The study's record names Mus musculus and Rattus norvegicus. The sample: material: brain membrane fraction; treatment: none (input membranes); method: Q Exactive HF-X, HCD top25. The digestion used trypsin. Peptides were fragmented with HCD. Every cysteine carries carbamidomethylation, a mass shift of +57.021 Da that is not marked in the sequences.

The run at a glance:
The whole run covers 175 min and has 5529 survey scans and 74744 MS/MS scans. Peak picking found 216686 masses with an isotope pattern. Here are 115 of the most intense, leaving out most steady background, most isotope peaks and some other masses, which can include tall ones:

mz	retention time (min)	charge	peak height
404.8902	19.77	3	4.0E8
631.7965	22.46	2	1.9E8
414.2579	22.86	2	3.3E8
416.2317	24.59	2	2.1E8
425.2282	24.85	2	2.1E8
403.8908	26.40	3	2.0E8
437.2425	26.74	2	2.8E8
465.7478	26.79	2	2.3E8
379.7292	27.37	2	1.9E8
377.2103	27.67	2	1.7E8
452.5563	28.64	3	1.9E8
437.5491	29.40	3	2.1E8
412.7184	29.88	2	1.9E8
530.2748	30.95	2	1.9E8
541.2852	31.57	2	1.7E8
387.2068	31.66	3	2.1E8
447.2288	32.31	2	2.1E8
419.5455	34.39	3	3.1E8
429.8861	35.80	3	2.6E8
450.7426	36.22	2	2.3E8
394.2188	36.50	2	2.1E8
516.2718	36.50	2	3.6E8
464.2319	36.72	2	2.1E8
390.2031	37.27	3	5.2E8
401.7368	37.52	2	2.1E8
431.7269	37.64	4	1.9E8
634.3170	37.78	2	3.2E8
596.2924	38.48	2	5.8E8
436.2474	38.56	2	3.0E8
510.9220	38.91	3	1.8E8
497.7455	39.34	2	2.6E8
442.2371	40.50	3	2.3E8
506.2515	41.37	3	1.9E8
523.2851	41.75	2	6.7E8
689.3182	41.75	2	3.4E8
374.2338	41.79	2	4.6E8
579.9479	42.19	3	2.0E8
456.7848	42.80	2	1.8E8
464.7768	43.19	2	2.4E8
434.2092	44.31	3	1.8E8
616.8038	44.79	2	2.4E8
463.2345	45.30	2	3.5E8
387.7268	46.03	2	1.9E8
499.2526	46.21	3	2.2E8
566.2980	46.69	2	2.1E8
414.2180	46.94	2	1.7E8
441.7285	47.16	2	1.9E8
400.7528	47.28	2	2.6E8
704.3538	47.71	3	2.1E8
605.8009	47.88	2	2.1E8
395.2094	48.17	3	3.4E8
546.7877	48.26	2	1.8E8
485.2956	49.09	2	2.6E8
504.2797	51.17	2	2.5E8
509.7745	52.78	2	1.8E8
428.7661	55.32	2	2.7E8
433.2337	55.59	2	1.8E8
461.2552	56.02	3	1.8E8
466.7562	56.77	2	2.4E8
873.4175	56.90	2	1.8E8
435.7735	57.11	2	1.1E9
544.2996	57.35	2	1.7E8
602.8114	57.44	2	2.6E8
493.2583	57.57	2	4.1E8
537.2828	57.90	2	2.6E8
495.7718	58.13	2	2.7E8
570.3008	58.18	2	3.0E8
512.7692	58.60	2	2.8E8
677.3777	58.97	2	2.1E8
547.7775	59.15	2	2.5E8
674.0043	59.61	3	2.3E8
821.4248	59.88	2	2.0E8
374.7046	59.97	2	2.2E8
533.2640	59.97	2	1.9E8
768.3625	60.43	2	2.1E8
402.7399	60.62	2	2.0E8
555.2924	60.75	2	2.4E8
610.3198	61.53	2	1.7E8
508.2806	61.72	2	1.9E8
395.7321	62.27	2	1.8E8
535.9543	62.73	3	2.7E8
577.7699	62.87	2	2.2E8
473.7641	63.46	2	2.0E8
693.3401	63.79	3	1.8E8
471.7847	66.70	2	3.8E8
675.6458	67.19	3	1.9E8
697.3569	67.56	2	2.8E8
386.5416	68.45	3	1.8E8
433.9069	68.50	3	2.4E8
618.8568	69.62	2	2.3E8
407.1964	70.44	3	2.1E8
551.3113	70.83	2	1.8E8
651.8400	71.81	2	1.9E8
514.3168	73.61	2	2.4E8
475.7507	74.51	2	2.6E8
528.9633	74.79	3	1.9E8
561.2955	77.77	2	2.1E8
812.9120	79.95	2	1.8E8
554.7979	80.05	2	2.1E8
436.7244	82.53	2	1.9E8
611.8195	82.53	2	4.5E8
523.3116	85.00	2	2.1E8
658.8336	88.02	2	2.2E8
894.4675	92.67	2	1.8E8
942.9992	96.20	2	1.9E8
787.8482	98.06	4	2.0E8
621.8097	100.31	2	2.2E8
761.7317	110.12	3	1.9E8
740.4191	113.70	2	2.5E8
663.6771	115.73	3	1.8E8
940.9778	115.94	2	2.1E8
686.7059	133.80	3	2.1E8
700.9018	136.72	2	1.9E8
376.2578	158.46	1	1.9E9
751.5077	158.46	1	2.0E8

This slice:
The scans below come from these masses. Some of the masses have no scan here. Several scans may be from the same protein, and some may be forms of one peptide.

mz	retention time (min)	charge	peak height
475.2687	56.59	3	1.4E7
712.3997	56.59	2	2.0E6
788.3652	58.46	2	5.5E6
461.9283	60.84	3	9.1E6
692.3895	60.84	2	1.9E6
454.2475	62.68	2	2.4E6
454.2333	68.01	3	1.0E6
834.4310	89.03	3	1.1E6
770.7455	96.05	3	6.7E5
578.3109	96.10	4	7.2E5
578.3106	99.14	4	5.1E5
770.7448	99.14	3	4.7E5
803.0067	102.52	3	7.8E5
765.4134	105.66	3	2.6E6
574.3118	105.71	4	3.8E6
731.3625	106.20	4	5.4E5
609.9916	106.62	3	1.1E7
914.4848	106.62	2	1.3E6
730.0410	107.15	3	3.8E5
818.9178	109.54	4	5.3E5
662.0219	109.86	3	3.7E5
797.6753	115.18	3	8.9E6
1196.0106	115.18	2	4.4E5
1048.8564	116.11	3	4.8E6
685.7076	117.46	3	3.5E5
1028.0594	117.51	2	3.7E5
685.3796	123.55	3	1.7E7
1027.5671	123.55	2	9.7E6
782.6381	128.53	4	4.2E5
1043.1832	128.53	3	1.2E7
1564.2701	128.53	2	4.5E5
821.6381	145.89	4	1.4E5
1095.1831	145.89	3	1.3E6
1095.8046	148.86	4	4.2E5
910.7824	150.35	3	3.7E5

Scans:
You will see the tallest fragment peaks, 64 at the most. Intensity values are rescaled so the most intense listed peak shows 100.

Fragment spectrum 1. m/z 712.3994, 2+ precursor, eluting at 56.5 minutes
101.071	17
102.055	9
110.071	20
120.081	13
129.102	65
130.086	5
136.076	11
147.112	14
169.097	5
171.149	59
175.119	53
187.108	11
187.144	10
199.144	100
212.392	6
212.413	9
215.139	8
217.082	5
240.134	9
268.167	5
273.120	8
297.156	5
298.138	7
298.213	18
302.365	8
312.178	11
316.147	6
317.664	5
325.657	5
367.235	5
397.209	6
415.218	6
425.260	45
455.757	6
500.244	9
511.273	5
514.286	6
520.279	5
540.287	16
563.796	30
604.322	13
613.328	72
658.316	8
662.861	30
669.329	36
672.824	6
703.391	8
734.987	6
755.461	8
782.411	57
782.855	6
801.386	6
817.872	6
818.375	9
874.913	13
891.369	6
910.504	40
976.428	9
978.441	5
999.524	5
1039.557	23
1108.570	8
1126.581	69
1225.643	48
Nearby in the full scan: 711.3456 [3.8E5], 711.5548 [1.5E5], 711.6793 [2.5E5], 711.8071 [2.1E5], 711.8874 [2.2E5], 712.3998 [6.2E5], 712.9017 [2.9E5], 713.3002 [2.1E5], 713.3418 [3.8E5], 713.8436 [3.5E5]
What each peak is: y1 +R = 175.119, y2 +H = 312.178, y3 +L = 425.260, y4 +D = 540.287, y5 +E = 669.329, y6 +L = 782.411, y7 +K = 910.504, y7++ = 455.757, y8 +E = 1039.557, y8++ = 520.279, y9 +S = 1126.581, y9++ = 563.796, y10 +V = 1225.643, y10++ = 613.328, y11++ +V = 662.861, b2 +VV = 199.144, b3 +V = 298.213, b5 +SE = 514.286, b7 +KL = 755.461, b9 +ED = 999.524, y8-H2O++ = 511.273, y9-H2O = 1108.570, y10-H2O++ = 604.322, b4-H2O = 367.235, a2 = 171.149, precursor-H2O++ = 703.391, internal VS-H2O = 169.097, internal VS = 187.108, internal SE = 217.082, internal VSE-H2O = 298.138, internal VSE = 316.147, internal VVSE = 415.218, imm E = 102.055, imm H = 110.071
Best candidate: VVVSEKLEDLHR, 0.99
Protein: Spectrin beta chain (Sptbn2, Q68FG2)

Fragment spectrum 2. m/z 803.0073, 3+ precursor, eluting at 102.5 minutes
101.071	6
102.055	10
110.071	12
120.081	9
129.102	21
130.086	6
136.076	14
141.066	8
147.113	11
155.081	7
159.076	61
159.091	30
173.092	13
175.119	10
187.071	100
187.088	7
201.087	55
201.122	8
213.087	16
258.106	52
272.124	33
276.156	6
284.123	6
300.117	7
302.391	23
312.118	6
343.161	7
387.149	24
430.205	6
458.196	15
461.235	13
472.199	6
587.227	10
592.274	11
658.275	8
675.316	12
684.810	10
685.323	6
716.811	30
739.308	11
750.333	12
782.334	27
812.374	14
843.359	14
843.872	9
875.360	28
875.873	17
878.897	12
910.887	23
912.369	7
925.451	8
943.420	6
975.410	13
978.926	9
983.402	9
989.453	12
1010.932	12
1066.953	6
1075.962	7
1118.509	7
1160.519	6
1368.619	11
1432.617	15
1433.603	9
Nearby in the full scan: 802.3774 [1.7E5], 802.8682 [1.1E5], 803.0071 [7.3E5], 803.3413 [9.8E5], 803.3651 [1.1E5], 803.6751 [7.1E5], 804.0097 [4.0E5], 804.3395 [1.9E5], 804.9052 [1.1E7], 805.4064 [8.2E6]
What each peak is: y1 +K = 147.113, y2 +E = 276.156, y4 +GQ = 461.235, y5 +M = 592.274, y6 +M(+15.99) = 739.308, y8 +LH = 989.453, y9 +E = 1118.509, y12 +GEQ = 1432.617, y12++ = 716.811, y13++ +M = 782.334, y14++ +W = 875.360, y15++ +A = 910.887, y17++ +AE = 1010.932, b2 +DA = 187.071, b3 +A = 258.106, b4 +E = 387.149, b5 +A = 458.196, b6 +E = 587.227, b7 +A = 658.275, y1-H2O = 129.102, y1-NH3 = 130.086, y6-CH4SO = 675.316, y7-CH4SO = 812.374, y8-CH4SO = 925.451, y12-CH4SO = 1368.619, y12-CH4SO++ = 684.810, y13-CH4SO++ = 750.333, y15-CH4SO++ = 878.897, y17-CH4SO++ = 978.926, y18-NH3++ = 1066.953, a2 = 159.076, internal AE-CO = 173.092, internal AE = 201.087, internal AAE = 272.124, internal AAEA = 343.161, imm Q = 101.071, imm E = 102.055, imm H = 110.071, imm W = 159.091, y12-CH4SO++ 13C = 685.323, y14++ 13C = 875.873, y12 13C = 1433.603
Best candidate: DAAEAEAWMGEQELHM(+15.99)MGQEK, 0.95; or DAAEAEAWMGEQELHMM(+15.99)GQEK, 0.05
Same sequence; the site is what is uncertain.
Protein: Spectrin beta chain (Sptbn2, Q68FG2)

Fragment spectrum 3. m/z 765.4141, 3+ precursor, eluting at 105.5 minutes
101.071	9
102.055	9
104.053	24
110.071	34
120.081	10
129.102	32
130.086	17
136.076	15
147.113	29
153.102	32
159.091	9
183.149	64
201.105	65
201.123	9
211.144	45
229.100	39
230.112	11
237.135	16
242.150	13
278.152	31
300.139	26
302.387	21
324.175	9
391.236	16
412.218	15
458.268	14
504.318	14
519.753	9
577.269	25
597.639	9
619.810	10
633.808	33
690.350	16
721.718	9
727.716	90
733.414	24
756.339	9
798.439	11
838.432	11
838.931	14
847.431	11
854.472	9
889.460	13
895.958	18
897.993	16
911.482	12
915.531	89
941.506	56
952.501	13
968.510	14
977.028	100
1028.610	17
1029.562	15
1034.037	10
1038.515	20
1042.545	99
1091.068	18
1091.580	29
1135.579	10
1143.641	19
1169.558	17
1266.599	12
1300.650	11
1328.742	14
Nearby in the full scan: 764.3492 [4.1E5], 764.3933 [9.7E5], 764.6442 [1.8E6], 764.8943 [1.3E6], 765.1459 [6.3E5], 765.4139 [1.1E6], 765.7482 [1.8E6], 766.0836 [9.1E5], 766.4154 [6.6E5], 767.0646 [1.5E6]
What each peak is: y1 +K = 147.113, y2 +M = 278.152, y3 +L = 391.236, y4 +L = 504.318, y8 = 915.531, y8++ = 458.268, y9 +L = 1028.610, y10 +D = 1143.641, y12 +GK = 1328.742, y13++ +H = 733.414, y15++ +LE = 854.472, y16++ +S = 897.993, y17++ +S = 941.506, y18++ +A = 977.028, y19++ +M = 1042.545, y20++ +P = 1091.068, y20+++ = 727.716, b2 +LP = 211.144, b12 = 1266.599, b12++ = 633.808, b13++ +L = 690.350, b17++ = 895.958, b18++ +L = 952.501, y1-H2O = 129.102, y1-NH3 = 130.086, y18-NH3++ = 968.510, y19-NH3++ = 1034.037, b3-H2O = 324.175, a2 = 183.149, internal PM-CO = 201.105, internal SL = 201.123, internal PM = 229.100, internal QL = 242.150, internal PMA = 300.139, internal PSVQ = 412.218, imm Q = 101.071, imm E = 102.055, imm M = 104.053, imm H = 110.071, y20++ 13C = 1091.580
Best candidate: LPMASSLEHGKDLPSVQLLMK, 0.99
Protein: Spectrin beta chain (Sptbn2, Q68FG2)

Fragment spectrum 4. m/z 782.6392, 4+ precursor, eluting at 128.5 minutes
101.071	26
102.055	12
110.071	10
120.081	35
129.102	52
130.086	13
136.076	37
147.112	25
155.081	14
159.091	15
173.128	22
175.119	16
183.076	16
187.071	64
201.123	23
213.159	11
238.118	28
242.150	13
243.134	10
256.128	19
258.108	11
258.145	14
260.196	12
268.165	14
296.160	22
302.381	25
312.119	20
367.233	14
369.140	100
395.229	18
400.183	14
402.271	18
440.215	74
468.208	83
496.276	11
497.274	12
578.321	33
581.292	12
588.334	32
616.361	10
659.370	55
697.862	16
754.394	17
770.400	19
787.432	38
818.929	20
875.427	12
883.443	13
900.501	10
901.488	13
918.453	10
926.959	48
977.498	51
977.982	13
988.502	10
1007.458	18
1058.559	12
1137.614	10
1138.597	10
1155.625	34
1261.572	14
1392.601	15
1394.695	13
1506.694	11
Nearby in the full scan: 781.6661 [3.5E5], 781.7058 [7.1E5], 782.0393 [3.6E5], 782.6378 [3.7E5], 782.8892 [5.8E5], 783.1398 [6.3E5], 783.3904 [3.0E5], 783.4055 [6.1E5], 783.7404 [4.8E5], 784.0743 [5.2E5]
What each peak is: y1 +K = 147.112, y2 +I = 260.196, y4 +AA = 402.271, y6 +AD = 588.334, y7 +A = 659.370, y8 +Q = 787.432, y12 = 1155.625, y12++ = 578.321, b2 +(-17.03)-QA = 183.076, b3 +E = 312.119, b4 +G = 369.140, b5 +V = 468.208, b6 +L = 581.292, y1-H2O = 129.102, y1-NH3 = 130.086, y8-NH3 = 770.400, y12-H2O = 1137.614, a2 = 155.081, a5 = 440.215, internal LS-CO = 173.128, internal EG = 187.071, internal LS = 201.123, internal VL = 213.159, internal PGT-H2O = 238.118, internal LQ = 242.150, internal PGT = 256.128, internal QE = 258.108, internal PGTLQ = 497.274, imm Q = 101.071, imm E = 102.055, imm H = 110.071, imm Y = 136.076
Best candidate: (-17.03)-QAEGVLSSQEYVLSHTEMPGTLQAADAAIK, 0.99
Protein: Spectrin beta chain (Sptbn2, Q68FG2)

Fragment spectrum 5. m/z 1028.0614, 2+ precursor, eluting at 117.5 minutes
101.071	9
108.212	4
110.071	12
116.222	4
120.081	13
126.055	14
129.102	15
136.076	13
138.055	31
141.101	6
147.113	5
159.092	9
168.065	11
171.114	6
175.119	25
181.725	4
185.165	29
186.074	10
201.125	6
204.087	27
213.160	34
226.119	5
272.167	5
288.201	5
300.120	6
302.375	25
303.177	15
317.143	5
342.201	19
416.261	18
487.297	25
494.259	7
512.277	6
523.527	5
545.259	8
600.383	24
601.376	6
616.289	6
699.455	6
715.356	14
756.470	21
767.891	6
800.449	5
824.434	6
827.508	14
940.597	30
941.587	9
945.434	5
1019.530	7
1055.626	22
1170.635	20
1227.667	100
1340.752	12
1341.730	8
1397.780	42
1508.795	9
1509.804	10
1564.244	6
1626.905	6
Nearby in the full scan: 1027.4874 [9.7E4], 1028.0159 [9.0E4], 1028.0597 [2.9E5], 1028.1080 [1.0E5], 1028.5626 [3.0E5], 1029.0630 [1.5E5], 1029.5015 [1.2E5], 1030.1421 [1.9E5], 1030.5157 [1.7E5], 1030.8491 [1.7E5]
What each peak is: y1 +R = 175.119, y2 +Q = 303.177, y3 +L = 416.261, y4 +A = 487.297, y5 +L = 600.383, y6 +V = 699.455, y7 +G = 756.470, y8 +A = 827.508, y9 +L = 940.597, y10 +D = 1055.626, y11 +N(+0.98) = 1170.635, y12 +G = 1227.667, y13 +L = 1340.752, y14 +G = 1397.780, b2 +VI = 213.160, b3 +E = 342.201, b7 = 715.356, y15-NH3 = 1508.795, b5-H2O = 512.277, a2 = 185.165, precursor-NH3++ = 1019.530, internal GL = 171.114, internal STQ = 317.143, imm Q = 101.071, y5 13C = 601.376, y9 13C = 941.587, y15-NH3 13C = 1509.804
Best candidate: VIESTQGLGN(+0.98)DLAGVLALQR, 0.99
Protein: Spectrin beta chain (Sptbn2, Q68FG2)

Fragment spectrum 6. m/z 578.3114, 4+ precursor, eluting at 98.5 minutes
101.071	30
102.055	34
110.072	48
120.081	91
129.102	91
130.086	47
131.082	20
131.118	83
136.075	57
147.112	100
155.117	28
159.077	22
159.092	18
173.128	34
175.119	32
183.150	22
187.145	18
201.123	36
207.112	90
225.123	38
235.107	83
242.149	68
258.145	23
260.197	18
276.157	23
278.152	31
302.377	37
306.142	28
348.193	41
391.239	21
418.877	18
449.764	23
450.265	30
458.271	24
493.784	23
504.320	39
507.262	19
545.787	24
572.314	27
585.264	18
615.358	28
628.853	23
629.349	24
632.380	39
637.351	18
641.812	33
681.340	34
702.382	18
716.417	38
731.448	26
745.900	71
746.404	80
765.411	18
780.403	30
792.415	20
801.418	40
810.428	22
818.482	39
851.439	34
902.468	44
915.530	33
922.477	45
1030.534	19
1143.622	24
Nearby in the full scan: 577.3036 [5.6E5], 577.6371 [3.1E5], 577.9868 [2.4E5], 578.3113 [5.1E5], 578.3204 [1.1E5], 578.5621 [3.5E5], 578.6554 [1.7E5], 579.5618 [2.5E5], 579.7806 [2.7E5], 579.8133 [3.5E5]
Relative to scan 3, this peptide measures about 16.00 Da heavier. The peaks in common include scan 3's y1, y2, y3, y4, y8, y8++ and y10. Shifted by that mass, divided by the ion's charge: scan 3's b12++ to 641.812.
What each peak is: y1 +K = 147.112, y2 +M = 278.152, y3 +L = 391.239, y4 +L = 504.320, y5 +Q = 632.380, y6 +V = 731.448, y7 +S = 818.482, y8 +P = 915.530, y8++ = 458.271, y10 +DL = 1143.622, y10++ = 572.314, b12++ = 641.812, y1-H2O = 129.102, y1-NH3 = 130.086, y5-NH3 = 615.358, y8-NH3++ = 449.764, b6-H2O = 585.264, a2 = 183.150, imm Q = 101.071, imm E = 102.055, imm H = 110.072
Best candidate: LPM(+15.99)ASSLEHGKDLPSVQLLMK, 0.99
Protein: Spectrin beta chain (Sptbn2, Q68FG2)

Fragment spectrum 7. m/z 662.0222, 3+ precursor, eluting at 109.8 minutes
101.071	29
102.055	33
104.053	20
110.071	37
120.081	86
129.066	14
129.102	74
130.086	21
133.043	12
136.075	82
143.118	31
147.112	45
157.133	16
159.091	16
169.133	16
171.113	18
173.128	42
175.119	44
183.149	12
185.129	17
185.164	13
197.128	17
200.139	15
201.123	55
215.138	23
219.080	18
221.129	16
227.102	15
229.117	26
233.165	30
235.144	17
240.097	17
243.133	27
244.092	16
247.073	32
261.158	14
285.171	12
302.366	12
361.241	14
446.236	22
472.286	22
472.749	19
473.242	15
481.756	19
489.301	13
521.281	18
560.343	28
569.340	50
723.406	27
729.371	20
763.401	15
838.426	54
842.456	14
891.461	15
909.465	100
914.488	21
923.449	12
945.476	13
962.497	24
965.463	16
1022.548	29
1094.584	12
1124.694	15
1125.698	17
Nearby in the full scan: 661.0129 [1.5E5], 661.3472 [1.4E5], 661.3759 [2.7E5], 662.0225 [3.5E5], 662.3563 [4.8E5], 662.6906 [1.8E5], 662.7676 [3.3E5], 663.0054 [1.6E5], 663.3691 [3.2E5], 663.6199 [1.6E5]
What each peak is: y1 +K = 147.112, y3 +TI = 361.241, y4 +Q = 489.301, y5 +A = 560.343, y6 +Y = 723.406, y7 +D = 838.426, y8 +A = 909.465, y9 +L = 1022.548, y16++ = 914.488, b4 = 521.281, b6 +LE = 763.401, b7 +Q = 891.461, b7++ = 446.236, b8 +A = 962.497, b8++ = 481.756, y1-NH3 = 130.086, b8-NH3 = 945.476, b8-H2O++ = 472.749, b8-NH3++ = 473.242, a1 = 129.102, internal AL-CO = 157.133, internal AL = 185.129, internal TI-H2O = 197.128, internal TI = 215.138, internal LE = 243.133, imm Q = 101.071, imm E = 102.055, imm H = 110.071, imm Y = 136.075
Best candidate: K(+27.99)HQVLEQALADYAQTIK, 0.65; or (+27.99)-KHQVLEQALADYAQTIK, 0.10
Same sequence; the site is what is uncertain.
Protein: Spectrin beta chain (Sptbn2, Q68FG2), if the peptide is right

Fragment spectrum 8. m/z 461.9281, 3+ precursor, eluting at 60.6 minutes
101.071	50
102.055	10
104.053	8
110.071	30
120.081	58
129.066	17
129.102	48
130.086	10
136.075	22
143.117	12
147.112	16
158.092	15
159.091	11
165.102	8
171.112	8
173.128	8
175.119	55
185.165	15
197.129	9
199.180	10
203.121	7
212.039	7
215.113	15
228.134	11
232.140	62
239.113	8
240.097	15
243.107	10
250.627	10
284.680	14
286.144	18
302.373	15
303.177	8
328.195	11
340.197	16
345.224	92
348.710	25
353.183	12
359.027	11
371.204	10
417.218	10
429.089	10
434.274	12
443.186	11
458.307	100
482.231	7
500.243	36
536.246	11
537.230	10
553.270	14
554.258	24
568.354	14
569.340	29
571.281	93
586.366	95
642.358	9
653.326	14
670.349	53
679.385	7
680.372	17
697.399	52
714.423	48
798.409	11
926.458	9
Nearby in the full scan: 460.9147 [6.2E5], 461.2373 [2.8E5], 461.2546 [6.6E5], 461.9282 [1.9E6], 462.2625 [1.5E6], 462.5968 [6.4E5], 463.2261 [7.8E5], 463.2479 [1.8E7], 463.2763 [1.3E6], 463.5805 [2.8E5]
What each peak is: y1 +R = 175.119, y2 +G = 232.140, y3 +L = 345.224, y4 +L = 458.307, y5 +Q = 586.366, y6 +Q = 714.423, b3 +KNQ = 371.204, b4 +E = 500.243, b4++ = 250.627, b5 +A = 571.281, b5++ = 286.144, b6 +V = 670.349, b7 +Q = 798.409, b8 +Q = 926.458, y1-NH3 = 158.092, y2-NH3 = 215.113, y3-NH3 = 328.195, y5-NH3 = 569.340, y6-NH3 = 697.399, b4-H2O = 482.231, b5-H2O = 553.270, b5-NH3 = 554.258, b6-NH3 = 653.326, a6 = 642.358, internal AV-CO = 143.117, internal AV = 171.112, internal VQ = 228.134, internal NQ = 243.107, internal NQEA = 443.186, imm Q = 101.071, imm E = 102.055
Best candidate: KNQEAVQQLLGR, 0.99
Protein: Spectrin beta chain (Sptbn2, Q68FG2)

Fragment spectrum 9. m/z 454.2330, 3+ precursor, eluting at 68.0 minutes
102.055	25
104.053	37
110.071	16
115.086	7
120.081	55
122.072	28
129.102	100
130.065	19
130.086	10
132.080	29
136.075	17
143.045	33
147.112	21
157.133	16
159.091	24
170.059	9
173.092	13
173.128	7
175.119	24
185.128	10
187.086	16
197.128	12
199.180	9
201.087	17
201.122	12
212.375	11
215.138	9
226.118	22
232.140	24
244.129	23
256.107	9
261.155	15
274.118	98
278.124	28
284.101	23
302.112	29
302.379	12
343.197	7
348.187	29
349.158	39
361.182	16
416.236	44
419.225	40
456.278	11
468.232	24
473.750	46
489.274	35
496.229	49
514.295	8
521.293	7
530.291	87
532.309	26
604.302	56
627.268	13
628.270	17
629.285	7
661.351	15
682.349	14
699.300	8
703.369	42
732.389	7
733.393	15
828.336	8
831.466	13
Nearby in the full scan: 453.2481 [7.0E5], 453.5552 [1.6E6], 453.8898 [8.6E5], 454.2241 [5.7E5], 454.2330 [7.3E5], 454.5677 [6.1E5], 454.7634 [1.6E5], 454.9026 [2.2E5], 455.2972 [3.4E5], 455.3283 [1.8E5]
What each peak is: y1 +R = 175.119, y2 +G = 232.140, y3 +E = 361.182, y4 +K = 489.274, y5 +D = 604.302, y6 +V = 703.369, y7 +K = 831.466, y7++ = 416.236, y8++ +D = 473.750, y9++ +L = 530.291, b2 +DW = 302.112, b2-H2O = 284.101, a2 = 274.118, internal DKV = 343.197, internal LDKV = 456.278, imm E = 102.055, imm W = 159.091
Best candidate: DWLDKVDKEGR, 0.99
Protein: Spectrin beta chain (Sptbn2, Q68FG2)

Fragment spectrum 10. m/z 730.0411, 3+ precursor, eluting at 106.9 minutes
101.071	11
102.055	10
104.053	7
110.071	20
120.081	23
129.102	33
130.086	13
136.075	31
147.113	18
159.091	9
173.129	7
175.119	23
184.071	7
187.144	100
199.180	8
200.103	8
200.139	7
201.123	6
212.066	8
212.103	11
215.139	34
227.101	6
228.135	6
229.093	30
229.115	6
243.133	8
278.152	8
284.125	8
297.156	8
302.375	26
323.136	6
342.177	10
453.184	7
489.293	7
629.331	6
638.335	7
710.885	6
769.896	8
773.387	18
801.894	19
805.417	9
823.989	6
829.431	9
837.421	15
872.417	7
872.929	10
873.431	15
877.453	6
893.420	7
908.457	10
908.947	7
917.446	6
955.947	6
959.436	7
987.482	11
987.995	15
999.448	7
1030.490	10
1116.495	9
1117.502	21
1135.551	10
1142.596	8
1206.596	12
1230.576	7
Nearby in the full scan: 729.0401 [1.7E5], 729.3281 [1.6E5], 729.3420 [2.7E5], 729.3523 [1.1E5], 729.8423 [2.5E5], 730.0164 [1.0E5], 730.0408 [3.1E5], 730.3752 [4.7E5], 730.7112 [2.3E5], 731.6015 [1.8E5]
What each peak is: y1 +R = 175.119, y3 +WK = 489.293, y6 +QEM(+15.99) = 893.420, y8 +EL = 1135.551, y9 +A = 1206.596, y12++ +PEL = 773.387, y13++ +G = 801.894, y14++ +A = 837.421, y15++ +A = 872.929, y16++ +A = 908.457, y18++ +GT = 987.482, b2 +TL = 215.139, y6-CH4SO = 829.431, y9-CH4SO = 1142.596, y13-CH4SO++ = 769.896, y14-CH4SO++ = 805.417, a2 = 187.144, internal AAG = 200.103, internal GPE = 284.125, internal AAGP = 297.156, imm Q = 101.071, imm E = 102.055, imm M = 104.053, imm W = 159.091, y15++ 13C = 873.431, y16++ 13C = 908.947, y18++ 13C = 987.995
Best candidate: TLGTAAAGPELAELQEM(+15.99)WKR, 0.99
Protein: Spectrin beta chain (Sptbn2, Q68FG2)

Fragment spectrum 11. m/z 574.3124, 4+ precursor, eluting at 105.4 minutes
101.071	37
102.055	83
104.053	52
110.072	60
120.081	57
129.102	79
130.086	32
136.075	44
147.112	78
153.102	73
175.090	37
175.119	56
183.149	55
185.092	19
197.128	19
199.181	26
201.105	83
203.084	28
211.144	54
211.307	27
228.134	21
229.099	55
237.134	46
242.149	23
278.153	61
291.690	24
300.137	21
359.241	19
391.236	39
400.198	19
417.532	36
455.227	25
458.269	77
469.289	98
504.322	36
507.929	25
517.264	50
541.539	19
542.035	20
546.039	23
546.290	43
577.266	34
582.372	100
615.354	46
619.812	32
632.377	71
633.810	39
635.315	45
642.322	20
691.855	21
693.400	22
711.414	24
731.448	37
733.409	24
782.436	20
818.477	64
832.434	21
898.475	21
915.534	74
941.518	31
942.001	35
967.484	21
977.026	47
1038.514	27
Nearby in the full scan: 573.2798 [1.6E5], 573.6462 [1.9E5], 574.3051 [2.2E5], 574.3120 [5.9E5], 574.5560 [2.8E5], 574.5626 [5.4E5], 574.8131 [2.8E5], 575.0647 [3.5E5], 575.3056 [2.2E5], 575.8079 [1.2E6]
Same neutral mass as scan 3, at another charge and at about the same time. Shared peaks include scan 3's y2, y3, y4, y8, y8++, y13++, y17++ and y18++.
What each peak is: y1 +K = 147.112, y2 +M = 278.153, y3 +L = 391.236, y4 +L = 504.322, y5 +Q = 632.377, y6 +V = 731.448, y7 +S = 818.477, y8 +P = 915.534, y8++ = 458.269, y13++ = 733.409, y17++ = 941.518, y18++ +A = 977.026, y20++++ +PM = 546.039, b2 +LP = 211.144, b12++ = 633.810, y1-H2O = 129.102, y1-NH3 = 130.086, y5-NH3 = 615.354, a2 = 183.149, internal PMA = 300.137, imm Q = 101.071, imm E = 102.055, imm M = 104.053, imm H = 110.072, y20++++ 13C = 546.290
Best candidate: LPMASSLEHGKDLPSVQLLMK, 0.99
Protein: Spectrin beta chain (Sptbn2, Q68FG2)

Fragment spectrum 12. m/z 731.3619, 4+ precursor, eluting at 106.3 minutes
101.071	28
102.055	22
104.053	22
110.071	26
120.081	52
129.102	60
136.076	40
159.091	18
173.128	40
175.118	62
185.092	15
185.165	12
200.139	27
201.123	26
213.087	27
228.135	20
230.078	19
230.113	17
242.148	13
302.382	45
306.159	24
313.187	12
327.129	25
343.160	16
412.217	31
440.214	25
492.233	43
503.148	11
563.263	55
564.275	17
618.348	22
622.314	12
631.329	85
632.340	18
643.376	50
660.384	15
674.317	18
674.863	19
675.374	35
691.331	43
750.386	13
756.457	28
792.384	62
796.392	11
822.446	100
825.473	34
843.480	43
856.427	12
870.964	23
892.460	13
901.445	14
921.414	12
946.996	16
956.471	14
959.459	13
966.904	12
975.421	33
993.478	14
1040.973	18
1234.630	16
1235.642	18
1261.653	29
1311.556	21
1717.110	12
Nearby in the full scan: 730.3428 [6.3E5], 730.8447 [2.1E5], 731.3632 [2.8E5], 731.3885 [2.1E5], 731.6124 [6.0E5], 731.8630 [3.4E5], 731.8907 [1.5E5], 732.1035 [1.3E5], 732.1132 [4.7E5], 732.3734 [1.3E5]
What each peak is: y1 +R = 175.118, y2 +M = 306.159, y3 +W = 492.233, y4 +A = 563.263, y5 +Q = 691.331, y6 +T = 792.384, y7 +E = 921.414, y10 +ECT = 1311.556, b2 +KA = 200.139, b7 = 643.376, b8 +L = 756.457, b9 +S = 843.480, b16++ = 870.964, y5-NH3 = 674.317, y15-NH3++ = 975.421, b7-H2O++ = 313.187, b9-H2O = 825.473, imm Q = 101.071, imm E = 102.055, imm M = 104.053, imm H = 110.071, imm Y = 136.076, imm W = 159.091, y4 13C = 564.275
Best candidate: KAALTSALSIQNYHLECTETQAWMR, 0.99
Protein: Spectrin beta chain (Sptbn2, Q68FG2)
Looks chimeric with: SLPDNIFGGTALTR (2+), giving b2 = 201.123, y6 = 618.348, y7 = 675.374, y8 = 822.446, b9 = 901.445, y12 = 1261.653

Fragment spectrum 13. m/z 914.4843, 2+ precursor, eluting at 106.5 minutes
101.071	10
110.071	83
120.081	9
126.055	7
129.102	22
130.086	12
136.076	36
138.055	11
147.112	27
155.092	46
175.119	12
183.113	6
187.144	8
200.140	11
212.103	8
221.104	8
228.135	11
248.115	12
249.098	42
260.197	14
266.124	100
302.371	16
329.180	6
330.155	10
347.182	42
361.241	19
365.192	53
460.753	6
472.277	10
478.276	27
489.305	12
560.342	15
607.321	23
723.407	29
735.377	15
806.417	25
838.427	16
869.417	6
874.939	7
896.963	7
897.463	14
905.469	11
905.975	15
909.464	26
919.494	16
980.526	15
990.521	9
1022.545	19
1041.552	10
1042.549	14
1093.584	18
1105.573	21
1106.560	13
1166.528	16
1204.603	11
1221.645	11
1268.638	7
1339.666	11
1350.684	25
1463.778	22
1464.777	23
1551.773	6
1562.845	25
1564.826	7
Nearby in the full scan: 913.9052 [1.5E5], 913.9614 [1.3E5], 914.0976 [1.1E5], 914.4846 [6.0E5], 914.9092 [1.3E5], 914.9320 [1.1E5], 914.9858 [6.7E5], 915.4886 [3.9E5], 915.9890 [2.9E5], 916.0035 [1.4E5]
What each peak is: y1 +K = 147.112, y2 +I = 260.197, y3 +T = 361.241, y4 +Q = 489.305, y5 +A = 560.342, y6 +Y = 723.407, y7 +D = 838.427, y8 +A = 909.464, y9 +L = 1022.545, y10 +A = 1093.584, y11 +Q = 1221.645, y12 +E = 1350.684, y13 +L = 1463.778, y14 +V = 1562.845, b2 +HQ = 266.124, b3 +V = 365.192, b4 +L = 478.276, b5 +E = 607.321, b6 +Q = 735.377, b7 +A = 806.417, b8 +L = 919.494, b9 +A = 990.521, b10 +D = 1105.573, b11 +Y = 1268.638, b12 +A = 1339.666, y1-H2O = 129.102, y1-NH3 = 130.086, y4-NH3 = 472.277, y11-NH3 = 1204.603, b2-H2O = 248.115, b2-NH3 = 249.098, b3-H2O = 347.182, b14-NH3 = 1551.773, precursor-H2O++ = 905.469, precursor-NH3++ = 905.975, internal QV-CO = 200.140, internal QV = 228.135, imm Q = 101.071, imm H = 110.071, imm Y = 136.076, b10 13C = 1106.560, y13 13C = 1464.777
Best candidate: HQVLEQALADYAQTIK, 0.99
Protein: Spectrin beta chain (Sptbn2, Q68FG2)

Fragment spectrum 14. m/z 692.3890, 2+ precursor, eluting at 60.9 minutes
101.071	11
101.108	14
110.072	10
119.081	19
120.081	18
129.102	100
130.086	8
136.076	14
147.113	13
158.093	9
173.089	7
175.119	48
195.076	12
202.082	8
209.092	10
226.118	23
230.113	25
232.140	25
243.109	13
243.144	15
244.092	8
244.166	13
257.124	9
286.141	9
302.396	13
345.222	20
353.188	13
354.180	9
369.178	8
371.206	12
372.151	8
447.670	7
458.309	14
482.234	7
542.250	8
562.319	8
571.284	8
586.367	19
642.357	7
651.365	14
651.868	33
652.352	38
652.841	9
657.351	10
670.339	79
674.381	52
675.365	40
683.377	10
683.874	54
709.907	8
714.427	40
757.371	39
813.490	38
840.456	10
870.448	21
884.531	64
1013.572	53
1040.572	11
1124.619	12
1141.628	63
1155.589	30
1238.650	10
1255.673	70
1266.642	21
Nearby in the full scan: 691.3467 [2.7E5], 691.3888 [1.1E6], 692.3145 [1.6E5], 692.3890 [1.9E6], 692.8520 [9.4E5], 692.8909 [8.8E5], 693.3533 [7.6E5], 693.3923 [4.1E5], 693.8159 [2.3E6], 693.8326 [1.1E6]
The same neutral mass as scan 8, at another charge and at about the same time. Recurring here: scan 8's b3, b5, y1, y2, y3, y4, y5 and y6.
What each peak is: y1 +R = 175.119, y2 +G = 232.140, y3 +L = 345.222, y4 +L = 458.309, y5 +Q = 586.367, y6 +Q = 714.427, y7 +V = 813.490, y8 +A = 884.531, y9 +E = 1013.572, y10 +Q = 1141.628, y11 +N = 1255.673, b2 +KN = 243.144, b3 +Q = 371.206, b5 +EA = 571.284, y1-NH3 = 158.093, y10-H2O++ = 562.319, y11-NH3 = 1238.650, b2-NH3 = 226.118, b3-H2O = 353.188, b3-NH3 = 354.180, b4-H2O = 482.234, a1 = 101.108, precursor-H2O++ = 683.377, precursor-NH3++ = 683.874, internal NQ = 243.109, internal QQ = 257.124, internal NQE = 372.151, imm Q = 101.071
Best candidate: KNQEAVQQLLGR, 0.99
Protein: Spectrin beta chain (Sptbn2, Q68FG2)

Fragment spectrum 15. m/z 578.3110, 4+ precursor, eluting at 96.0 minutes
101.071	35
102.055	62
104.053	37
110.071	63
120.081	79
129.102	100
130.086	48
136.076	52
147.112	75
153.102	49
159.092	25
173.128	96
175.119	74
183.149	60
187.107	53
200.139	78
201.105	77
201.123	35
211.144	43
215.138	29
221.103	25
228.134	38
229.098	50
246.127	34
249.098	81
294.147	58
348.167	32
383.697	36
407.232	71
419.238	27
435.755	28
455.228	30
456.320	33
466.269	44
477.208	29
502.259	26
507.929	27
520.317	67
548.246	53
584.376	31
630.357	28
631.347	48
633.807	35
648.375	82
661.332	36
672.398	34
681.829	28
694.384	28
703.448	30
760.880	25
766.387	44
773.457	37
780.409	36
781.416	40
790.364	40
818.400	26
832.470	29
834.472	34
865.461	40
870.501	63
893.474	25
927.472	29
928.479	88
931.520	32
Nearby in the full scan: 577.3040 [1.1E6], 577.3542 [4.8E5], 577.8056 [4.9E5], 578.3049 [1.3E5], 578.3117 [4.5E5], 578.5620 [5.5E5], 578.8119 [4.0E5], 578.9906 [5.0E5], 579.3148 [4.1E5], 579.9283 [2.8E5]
Against scan 11, this peptide measures about 15.99 Da heavier. The peaks in common include that scan's b2, b12++ and y1. Shifted by that mass: scan 11's y2 to 294.147, y3 to 407.232, y4 to 520.317, y5 to 648.375, y7 to 834.472.
What each peak is: y1 +K = 147.112, y2 +M(+15.99) = 294.147, y3 +L = 407.232, y4 +L = 520.317, y5 +Q = 648.375, y7 +SV = 834.472, y8 +P = 931.520, y8++ = 466.269, b2 +LP = 211.144, b12++ = 633.807, y1-H2O = 129.102, y1-NH3 = 130.086, y4-CH4SO = 456.320, y5-CH4SO = 584.376, y5-NH3 = 631.347, a2 = 183.149, imm Q = 101.071, imm E = 102.055, imm M = 104.053, imm H = 110.071
Best candidate: LPMASSLEHGKDLPSVQLLM(+15.99)K, 0.90
Protein: Spectrin beta chain (Sptbn2, Q68FG2)
Looks chimeric with: CLLLHEVPTGEIVVR (3+), giving y1 = 175.119, y6 = 672.398, b6 = 766.387, y7 = 773.457, b7 = 865.461, y8 = 870.501

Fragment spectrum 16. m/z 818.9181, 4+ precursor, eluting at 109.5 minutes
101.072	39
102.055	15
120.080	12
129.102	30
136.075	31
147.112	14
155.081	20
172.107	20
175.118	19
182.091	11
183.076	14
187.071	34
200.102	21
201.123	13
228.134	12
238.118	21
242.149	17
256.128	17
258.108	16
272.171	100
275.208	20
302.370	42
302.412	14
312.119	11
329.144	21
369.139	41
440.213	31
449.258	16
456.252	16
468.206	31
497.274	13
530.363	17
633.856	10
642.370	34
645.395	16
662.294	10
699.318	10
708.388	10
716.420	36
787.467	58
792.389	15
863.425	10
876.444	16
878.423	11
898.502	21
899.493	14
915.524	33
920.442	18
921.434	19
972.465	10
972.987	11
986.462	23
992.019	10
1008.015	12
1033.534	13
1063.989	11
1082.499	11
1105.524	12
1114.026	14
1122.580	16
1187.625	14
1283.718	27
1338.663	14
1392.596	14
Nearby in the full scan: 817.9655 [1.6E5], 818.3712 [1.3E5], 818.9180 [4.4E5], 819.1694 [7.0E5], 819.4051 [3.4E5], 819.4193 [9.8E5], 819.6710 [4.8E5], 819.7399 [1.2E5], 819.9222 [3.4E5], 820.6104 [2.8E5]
What each peak is: y1 +K = 147.112, y2 +K = 275.208, y5 +AAI = 530.363, y6 +D = 645.395, y7 +A = 716.420, y8 +A = 787.467, y9 +Q = 915.524, y13 = 1283.718, y13++ = 642.370, y21++ = 1122.580, y24+++ +SQE = 863.425, b2 +QA = 200.102, b3 +E = 329.144, y1-H2O = 129.102, y9-NH3 = 898.502, y9-H2O++ = 449.258, y13-NH3++ = 633.856, b2-H2O = 182.091, b2-NH3 = 183.076, b3-NH3 = 312.119, b4-NH3 = 369.139, b5-NH3 = 468.206, b17-NH3++ = 921.434, b18-H2O++ = 986.462, b20-NH3++ = 1063.989, b21-H2O++ = 1114.026, a1 = 101.072, a2 = 172.107, internal PG = 155.081, internal EG = 187.071, internal LS = 201.123, internal PGT-H2O = 238.118, internal LQ = 242.149, internal PGT = 256.128, internal QE = 258.108, internal PGTLQ = 497.274, imm E = 102.055, imm Y = 136.075, y9-NH3 13C = 899.493
Best candidate: QAEGVLSSQEYVLSHTEMPGTLQAADAAIKK, 0.90
Protein: Spectrin beta chain (Sptbn2, Q68FG2)

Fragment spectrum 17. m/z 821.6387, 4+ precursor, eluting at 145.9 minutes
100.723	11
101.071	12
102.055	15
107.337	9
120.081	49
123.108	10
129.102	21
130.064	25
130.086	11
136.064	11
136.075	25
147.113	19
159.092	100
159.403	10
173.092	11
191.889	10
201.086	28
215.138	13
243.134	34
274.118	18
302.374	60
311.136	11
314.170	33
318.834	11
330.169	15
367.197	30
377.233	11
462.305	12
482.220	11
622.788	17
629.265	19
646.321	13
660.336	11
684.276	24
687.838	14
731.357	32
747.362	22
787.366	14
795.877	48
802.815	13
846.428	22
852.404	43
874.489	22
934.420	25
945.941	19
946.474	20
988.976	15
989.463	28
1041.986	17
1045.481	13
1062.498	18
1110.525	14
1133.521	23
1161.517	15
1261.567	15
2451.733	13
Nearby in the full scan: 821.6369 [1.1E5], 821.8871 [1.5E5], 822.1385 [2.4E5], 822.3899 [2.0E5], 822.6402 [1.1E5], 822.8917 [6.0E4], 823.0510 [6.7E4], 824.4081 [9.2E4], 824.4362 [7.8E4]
What each peak is: y1 +K = 147.113, y3 +YG = 367.197, y4 +D = 482.220, y6 +SD = 684.276, y8 +LH = 934.420, y9 +Q = 1062.498, y10 +A = 1133.521, y11 +Q = 1261.567, y12++ +L = 687.838, y13++ +S = 731.357, y14++ +E = 795.877, y15++ +L = 852.404, y17++ +SW = 988.976, b2 +AE = 201.086, b3 +L = 314.170, b6 +FAQ = 660.336, b7 +S = 747.362, y1-H2O = 129.102, y1-NH3 = 130.086, y9-NH3 = 1045.481, y11-NH3++ = 622.788, y14-NH3++ = 787.366, b11-NH3 = 1161.517, a2 = 173.092, internal EL-CO = 215.138, internal EL = 243.134, internal SW = 274.118, internal LES = 330.169, imm Q = 101.071, imm E = 102.055, imm F = 120.081, imm Y = 136.075, imm W = 159.092, y17++ 13C = 989.463
Best candidate: AELFAQSCSALESWLESLQAQLHSDDYGK, 0.99
Protein: Spectrin beta chain (Sptbn2, Q68FG2)

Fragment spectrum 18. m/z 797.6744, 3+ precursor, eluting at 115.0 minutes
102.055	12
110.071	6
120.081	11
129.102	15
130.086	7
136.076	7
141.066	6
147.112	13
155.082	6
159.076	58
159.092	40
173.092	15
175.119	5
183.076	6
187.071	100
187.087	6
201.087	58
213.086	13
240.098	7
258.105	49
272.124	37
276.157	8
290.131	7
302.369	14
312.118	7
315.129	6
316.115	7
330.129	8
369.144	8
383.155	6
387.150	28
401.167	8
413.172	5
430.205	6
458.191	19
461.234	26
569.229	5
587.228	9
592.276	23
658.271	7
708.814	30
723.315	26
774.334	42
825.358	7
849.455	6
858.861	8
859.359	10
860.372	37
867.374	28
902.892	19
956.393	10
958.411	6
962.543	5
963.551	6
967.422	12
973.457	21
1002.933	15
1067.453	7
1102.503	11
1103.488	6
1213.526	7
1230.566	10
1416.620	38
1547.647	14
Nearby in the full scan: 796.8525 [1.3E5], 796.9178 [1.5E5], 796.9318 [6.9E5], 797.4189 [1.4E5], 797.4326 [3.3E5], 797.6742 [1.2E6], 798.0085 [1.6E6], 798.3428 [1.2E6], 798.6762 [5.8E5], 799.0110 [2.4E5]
Relative to scan 2, this peptide measures about 16.00 Da lighter. Recurring here: that scan's b4, b5, b6, b7, y1, y2, y4 and y5. Moved by the same mass, divided by the ion's charge: that scan's y6 to 723.315, y8 to 973.457, y9 to 1102.503, y12 to 1416.620, y12++ to 708.814.
What each peak is: y1 +K = 147.112, y2 +E = 276.157, y4 +GQ = 461.234, y5 +M = 592.276, y6 +M = 723.315, y7 +H = 860.372, y8 +L = 973.457, y9 +E = 1102.503, y10 +Q = 1230.566, y12 +GE = 1416.620, y12++ = 708.814, y13++ +M = 774.334, y14++ +W = 867.374, y15++ +A = 902.892, y16++ +E = 967.422, y17++ +A = 1002.933, y18++ +E = 1067.453, b2 +DA = 187.071, b3 +A = 258.105, b4 +E = 387.150, b5 +A = 458.191, b6 +E = 587.228, b7 +A = 658.271, y1-H2O = 129.102, y1-NH3 = 130.086, y10-NH3 = 1213.526, y14-NH3++ = 858.861, y16-H2O++ = 958.411, b3-H2O = 240.098, b4-H2O = 369.144, a2 = 159.076, internal AE-CO = 173.092, internal AE-H2O = 183.076, internal AE = 201.087, internal AAE = 272.124, internal EAE-H2O = 312.118, internal GEQ = 315.129, internal EAE = 330.129, internal AEAE = 401.167, imm E = 102.055, imm H = 110.071, imm W = 159.092, y14-NH3++ 13C = 859.359, y9 13C = 1103.488
Best candidate: DAAEAEAWMGEQELHMMGQEK, 0.99
Protein: Spectrin beta chain (Sptbn2, Q68FG2)

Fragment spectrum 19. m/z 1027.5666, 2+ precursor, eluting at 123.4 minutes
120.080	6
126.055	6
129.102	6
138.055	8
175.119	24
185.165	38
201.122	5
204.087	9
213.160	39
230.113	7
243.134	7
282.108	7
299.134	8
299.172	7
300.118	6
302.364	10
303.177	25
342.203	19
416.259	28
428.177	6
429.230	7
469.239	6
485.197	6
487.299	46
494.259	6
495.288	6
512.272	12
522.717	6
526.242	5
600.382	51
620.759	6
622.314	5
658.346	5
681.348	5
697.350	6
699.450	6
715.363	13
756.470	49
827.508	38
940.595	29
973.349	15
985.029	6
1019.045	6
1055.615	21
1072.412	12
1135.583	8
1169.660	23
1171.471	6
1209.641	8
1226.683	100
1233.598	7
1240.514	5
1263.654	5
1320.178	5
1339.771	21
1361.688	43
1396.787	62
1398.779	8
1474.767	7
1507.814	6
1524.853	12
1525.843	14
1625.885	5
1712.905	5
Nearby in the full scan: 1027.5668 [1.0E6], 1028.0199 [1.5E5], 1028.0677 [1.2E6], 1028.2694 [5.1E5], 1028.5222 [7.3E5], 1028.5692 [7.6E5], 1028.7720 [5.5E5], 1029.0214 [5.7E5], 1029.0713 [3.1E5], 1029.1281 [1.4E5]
Compared with scan 5, the neutral mass is about 0.99 Da lighter. Recurring here: that scan's y3, y4, y5, y6, y7, y8, y9 and y10. Moved by the same mass: that scan's y11 to 1169.660, y12 to 1226.683, y13 to 1339.771, y14 to 1396.787.
What each peak is: y1 +R = 175.119, y2 +Q = 303.177, y3 +L = 416.259, y4 +A = 487.299, y5 +L = 600.382, y6 +V = 699.450, y7 +G = 756.470, y8 +A = 827.508, y9 +L = 940.595, y10 +D = 1055.615, y11 +N = 1169.660, y12 +G = 1226.683, y13 +L = 1339.771, y14 +G = 1396.787, y15 +Q = 1524.853, y16 +T = 1625.885, y17 +S = 1712.905, b2 +VI = 213.160, b3 +E = 342.203, b4 +S = 429.230, b6 +TQ = 658.346, b7 +G = 715.363, y15-NH3 = 1507.814, b5-H2O = 512.272, b7-H2O = 697.350, a2 = 185.165, precursor-NH3++ = 1019.045, internal TQ = 230.113, internal IE = 243.134, internal QGL = 299.172, y15 13C = 1525.843
Best candidate: VIESTQGLGNDLAGVLALQR, 0.99
Protein: Spectrin beta chain (Sptbn2, Q68FG2)

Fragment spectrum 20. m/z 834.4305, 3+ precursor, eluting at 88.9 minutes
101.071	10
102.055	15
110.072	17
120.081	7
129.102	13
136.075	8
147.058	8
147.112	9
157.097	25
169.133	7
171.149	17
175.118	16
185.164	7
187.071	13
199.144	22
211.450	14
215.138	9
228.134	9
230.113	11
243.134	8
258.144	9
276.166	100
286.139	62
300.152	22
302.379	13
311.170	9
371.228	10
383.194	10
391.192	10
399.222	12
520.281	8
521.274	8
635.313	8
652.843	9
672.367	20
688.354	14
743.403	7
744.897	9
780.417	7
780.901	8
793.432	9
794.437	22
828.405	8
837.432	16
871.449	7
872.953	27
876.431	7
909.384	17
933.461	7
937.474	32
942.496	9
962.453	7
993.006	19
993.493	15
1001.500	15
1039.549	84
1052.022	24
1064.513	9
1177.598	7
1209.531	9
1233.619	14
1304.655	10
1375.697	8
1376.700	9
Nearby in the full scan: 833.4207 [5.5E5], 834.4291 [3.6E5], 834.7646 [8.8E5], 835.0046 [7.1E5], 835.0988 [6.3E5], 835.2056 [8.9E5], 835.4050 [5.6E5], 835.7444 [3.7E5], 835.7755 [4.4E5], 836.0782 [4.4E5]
What each peak is: y1 +R = 175.118, y2 +T = 276.166, y3 +N(+0.98) = 391.192, y6 +PAI = 672.367, y7 +A = 743.403, y8 +Q = 871.449, y9 +A = 942.496, y10 +P = 1039.549, y10++ = 520.281, y12 +GH = 1233.619, y13 +A = 1304.655, y13++ = 652.843, y14 +A = 1375.697, y14++ = 688.354, y15++ +L = 744.897, y17++ +NA = 837.432, y18++ +A = 872.953, y19++ +E = 937.474, y20++ +Q = 1001.500, y21++ +T = 1052.022, b2 +VG = 157.097, b3 +E = 286.139, b4 +L = 399.222, b8 = 828.405, a2 = 129.102, a3 = 258.144, a4 = 371.228, internal GE = 187.071, internal LT = 215.138, internal TQ = 230.113, internal EL = 243.134, internal GEL = 300.152, imm Q = 101.071, imm E = 102.055, imm H = 110.072, y14 13C = 1376.700
Best candidate: VGELTQEANALAAGHPAQAPAIN(+0.98)TR, 0.99
Protein: Spectrin beta chain (Sptbn2, Q68FG2)

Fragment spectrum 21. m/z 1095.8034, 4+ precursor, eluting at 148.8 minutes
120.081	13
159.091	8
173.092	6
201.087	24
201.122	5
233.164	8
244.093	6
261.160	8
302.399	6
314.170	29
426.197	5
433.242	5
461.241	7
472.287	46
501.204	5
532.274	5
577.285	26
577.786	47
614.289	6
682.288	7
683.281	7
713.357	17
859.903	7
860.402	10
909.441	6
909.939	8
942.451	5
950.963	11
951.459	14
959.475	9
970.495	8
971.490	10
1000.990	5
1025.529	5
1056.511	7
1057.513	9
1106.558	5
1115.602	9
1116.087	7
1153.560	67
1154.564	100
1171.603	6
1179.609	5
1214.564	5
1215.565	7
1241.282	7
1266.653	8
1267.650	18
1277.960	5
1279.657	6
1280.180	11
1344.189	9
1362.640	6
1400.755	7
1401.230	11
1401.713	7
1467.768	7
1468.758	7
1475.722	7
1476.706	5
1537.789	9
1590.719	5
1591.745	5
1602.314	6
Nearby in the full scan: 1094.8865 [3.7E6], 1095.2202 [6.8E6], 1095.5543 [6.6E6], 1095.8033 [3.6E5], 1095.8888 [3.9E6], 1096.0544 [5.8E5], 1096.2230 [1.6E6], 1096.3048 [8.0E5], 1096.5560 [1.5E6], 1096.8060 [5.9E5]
Compared with scan 17, this peptide measures about 1096.66 Da heavier. Recurring here: that scan's b2 and b3. Moved by the same mass, divided by the ion's charge: that scan's y15++ to 1400.755 (y25++ here).
What each peak is: y17++ = 959.475, y20++ +AQL = 1115.602, y21++ +Q = 1179.609, y23++ +SL = 1279.657, y25++ +LE = 1400.755, b2 +AE = 201.087, b3 +L = 314.170, b4 +F = 461.241, b5 +A = 532.274, b24++ = 1344.189, y17-NH3++ = 950.963, y20-H2O++ = 1106.558, a2 = 173.092, a4 = 433.242, imm F = 120.081, imm W = 159.091, y17-NH3++ 13C = 951.459, y20++ 13C = 1116.087
Best candidate: AELFAQSCSALESWLESLQAQLHSDDYGKDLTSVNILLK, 0.90
Protein: Spectrin beta chain (Sptbn2, Q68FG2)

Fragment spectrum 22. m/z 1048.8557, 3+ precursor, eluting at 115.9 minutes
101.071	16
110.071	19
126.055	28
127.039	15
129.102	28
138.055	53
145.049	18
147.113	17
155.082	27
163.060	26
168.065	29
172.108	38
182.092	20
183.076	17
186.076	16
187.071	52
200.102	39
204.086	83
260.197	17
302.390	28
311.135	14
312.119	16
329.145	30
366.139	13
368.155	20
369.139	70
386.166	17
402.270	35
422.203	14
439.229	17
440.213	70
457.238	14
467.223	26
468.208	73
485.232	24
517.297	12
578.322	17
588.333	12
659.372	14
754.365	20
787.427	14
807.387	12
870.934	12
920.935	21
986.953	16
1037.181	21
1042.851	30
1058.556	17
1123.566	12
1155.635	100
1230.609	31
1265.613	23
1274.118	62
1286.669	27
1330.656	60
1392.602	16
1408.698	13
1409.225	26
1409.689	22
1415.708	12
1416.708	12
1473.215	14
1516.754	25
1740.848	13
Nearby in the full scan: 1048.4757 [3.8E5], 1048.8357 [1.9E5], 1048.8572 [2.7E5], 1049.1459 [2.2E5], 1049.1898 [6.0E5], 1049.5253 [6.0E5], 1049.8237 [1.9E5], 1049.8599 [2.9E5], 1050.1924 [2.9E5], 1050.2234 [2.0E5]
Relative to scan 4, the neutral mass is about 17.02 Da heavier. Shared peaks include scan 4's y1, y2, y4, y6, y7, y8, y12 and y12++. Shifted by that mass: scan 4's b3 to 329.145, b4 to 386.166, b5 to 485.232.
What each peak is: y1 +K = 147.113, y2 +I = 260.197, y4 +AA = 402.270, y5 +D = 517.297, y6 +A = 588.333, y7 +A = 659.372, y8 +Q = 787.427, y12 = 1155.635, y12++ = 578.322, y13 +M = 1286.669, y14 +E = 1415.708, y15 +T = 1516.754, y17 +SH = 1740.848, y17++ = 870.934, y23++ = 1230.609, y24++ +S = 1274.118, y25++ +L = 1330.656, y27++ +GV = 1408.698, y28++ +E = 1473.215, b2 +QA = 200.102, b3 +E = 329.145, b4 +G = 386.166, b5 +V = 485.232, y1-H2O = 129.102, y24-NH3++ = 1265.613, b2-H2O = 182.092, b2-NH3 = 183.076, b3-H2O = 311.135, b3-NH3 = 312.119, b4-H2O = 368.155, b4-NH3 = 369.139, b5-H2O = 467.223, b5-NH3 = 468.208, b8-H2O = 754.365, b17-H2O++ = 920.935, b18-NH3++ = 986.953, a1 = 101.071, a2 = 172.108, a5 = 457.238, precursor-H2O+++ = 1042.851, internal PG = 155.082, internal EG = 187.071, internal LSHT = 439.229, imm H = 110.071, y14 13C = 1416.708
Best candidate: QAEGVLSSQEYVLSHTEMPGTLQAADAAIK, 0.99
Protein: Spectrin beta chain (Sptbn2, Q68FG2)

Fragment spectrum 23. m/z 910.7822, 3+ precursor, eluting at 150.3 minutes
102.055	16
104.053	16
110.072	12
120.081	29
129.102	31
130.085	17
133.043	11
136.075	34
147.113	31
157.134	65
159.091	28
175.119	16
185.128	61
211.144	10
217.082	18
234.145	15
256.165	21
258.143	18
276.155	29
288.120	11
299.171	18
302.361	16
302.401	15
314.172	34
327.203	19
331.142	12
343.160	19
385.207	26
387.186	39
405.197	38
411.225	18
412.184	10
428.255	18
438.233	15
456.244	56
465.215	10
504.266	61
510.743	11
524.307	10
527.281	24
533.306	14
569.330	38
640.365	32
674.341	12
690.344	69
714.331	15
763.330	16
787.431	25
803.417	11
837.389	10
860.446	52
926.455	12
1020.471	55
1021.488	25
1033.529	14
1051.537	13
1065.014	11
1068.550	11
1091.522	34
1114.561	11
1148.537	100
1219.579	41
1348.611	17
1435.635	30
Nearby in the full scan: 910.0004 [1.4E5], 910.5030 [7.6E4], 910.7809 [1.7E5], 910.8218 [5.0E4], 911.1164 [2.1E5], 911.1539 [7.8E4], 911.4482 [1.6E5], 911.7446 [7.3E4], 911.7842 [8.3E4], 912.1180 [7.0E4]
What each peak is: y1 +K = 147.113, y2 +E = 276.155, y3 +E = 405.197, y4 +V = 504.266, y5 +W = 690.344, y6 +L = 803.417, y7 +G = 860.446, y8 +C = 1020.471, y8++ = 510.743, y9 +A = 1091.522, y10 +G = 1148.537, y11 +A = 1219.579, y12 +E = 1348.611, y13 +S = 1435.635, b2 +AL = 185.128, b3 +E = 314.172, b4 +A = 385.207, b5 +A = 456.244, b6 +L = 569.330, b7 +A = 640.365, b8 +F = 787.431, b10 +YT = 1051.537, y1-H2O = 129.102, y1-NH3 = 130.085, y2-H2O = 258.143, y3-H2O = 387.186, b5-H2O = 438.233, b10-H2O = 1033.529, a2 = 157.134, a5 = 428.255, internal SE = 217.082, internal AAL = 256.165, internal SEA = 288.120, internal AALA = 327.203, internal CGL = 331.142, internal FYT = 412.184, imm E = 102.055, imm M = 104.053, imm F = 120.081, imm C(cam) = 133.043, imm Y = 136.075, imm W = 159.091, y8 13C = 1021.488
Best candidate: ALEAALAFYTMLSEAGACGLWVEEK, 0.90
Protein: Spectrin beta chain (Sptbn2, Q68FG2)

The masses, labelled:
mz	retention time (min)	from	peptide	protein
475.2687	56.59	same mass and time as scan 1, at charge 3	VVVSEKLEDLHR	Sptbn2
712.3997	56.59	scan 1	VVVSEKLEDLHR	Sptbn2
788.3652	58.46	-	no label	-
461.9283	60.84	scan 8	KNQEAVQQLLGR	Sptbn2
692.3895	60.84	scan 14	KNQEAVQQLLGR	Sptbn2
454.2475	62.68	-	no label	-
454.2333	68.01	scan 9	DWLDKVDKEGR	Sptbn2
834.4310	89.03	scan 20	VGELTQEANALAAGHPAQAPAIN(+0.98)TR	Sptbn2
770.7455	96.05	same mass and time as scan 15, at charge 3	LPMASSLEHGKDLPSVQLLM(+15.99)K	Sptbn2
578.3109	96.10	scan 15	LPMASSLEHGKDLPSVQLLM(+15.99)K	Sptbn2
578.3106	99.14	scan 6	LPM(+15.99)ASSLEHGKDLPSVQLLMK	Sptbn2
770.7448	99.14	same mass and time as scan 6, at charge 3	LPM(+15.99)ASSLEHGKDLPSVQLLMK	Sptbn2
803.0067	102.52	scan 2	DAAEAEAWMGEQELHM(+15.99)MGQEK (site uncertain)	Sptbn2
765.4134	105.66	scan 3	LPMASSLEHGKDLPSVQLLMK	Sptbn2
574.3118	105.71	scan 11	LPMASSLEHGKDLPSVQLLMK	Sptbn2
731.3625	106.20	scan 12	KAALTSALSIQNYHLECTETQAWMR	Sptbn2
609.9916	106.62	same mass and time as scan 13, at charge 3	HQVLEQALADYAQTIK	Sptbn2
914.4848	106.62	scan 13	HQVLEQALADYAQTIK	Sptbn2
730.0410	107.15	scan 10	TLGTAAAGPELAELQEM(+15.99)WKR	Sptbn2
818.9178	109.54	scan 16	QAEGVLSSQEYVLSHTEMPGTLQAADAAIKK	Sptbn2
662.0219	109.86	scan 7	K(+27.99)HQVLEQALADYAQTIK (uncertain)	Sptbn2, if the peptide is right
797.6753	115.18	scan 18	DAAEAEAWMGEQELHMMGQEK	Sptbn2
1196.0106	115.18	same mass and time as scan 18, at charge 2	DAAEAEAWMGEQELHMMGQEK	Sptbn2
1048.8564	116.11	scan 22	QAEGVLSSQEYVLSHTEMPGTLQAADAAIK	Sptbn2
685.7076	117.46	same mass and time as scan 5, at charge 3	VIESTQGLGN(+0.98)DLAGVLALQR	Sptbn2
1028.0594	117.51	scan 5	VIESTQGLGN(+0.98)DLAGVLALQR	Sptbn2
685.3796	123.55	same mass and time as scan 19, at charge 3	VIESTQGLGNDLAGVLALQR	Sptbn2
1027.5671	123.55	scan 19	VIESTQGLGNDLAGVLALQR	Sptbn2
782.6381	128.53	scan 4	(-17.03)-QAEGVLSSQEYVLSHTEMPGTLQAADAAIK	Sptbn2
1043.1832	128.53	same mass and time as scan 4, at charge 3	(-17.03)-QAEGVLSSQEYVLSHTEMPGTLQAADAAIK	Sptbn2
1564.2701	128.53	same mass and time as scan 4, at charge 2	(-17.03)-QAEGVLSSQEYVLSHTEMPGTLQAADAAIK	Sptbn2
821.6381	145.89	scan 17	AELFAQSCSALESWLESLQAQLHSDDYGK	Sptbn2
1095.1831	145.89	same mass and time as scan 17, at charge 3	AELFAQSCSALESWLESLQAQLHSDDYGK	Sptbn2
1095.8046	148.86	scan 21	AELFAQSCSALESWLESLQAQLHSDDYGKDLTSVNILLK	Sptbn2
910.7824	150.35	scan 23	ALEAALAFYTMLSEAGACGLWVEEK	Sptbn2

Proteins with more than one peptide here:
- Scans 1, 2, 3, 4, 5, 6, 8, 9, 10, 11, 12, 13, 14, 15, 16, 17, 18, 19, 20, 21, 22 and 23: 15 peptides of Spectrin beta chain (Sptbn2, Q68FG2). These scans cover residues 847-871, 951-975, 980-999, 1015-1039, 1183-1213, 1262-1273, 1331-1341, 1352-1363, 1385-1423, 1508-1528, 1553-1572, 1596-1616 and 1630-1645 of its 2388 residues. Scan 7 may belong here too.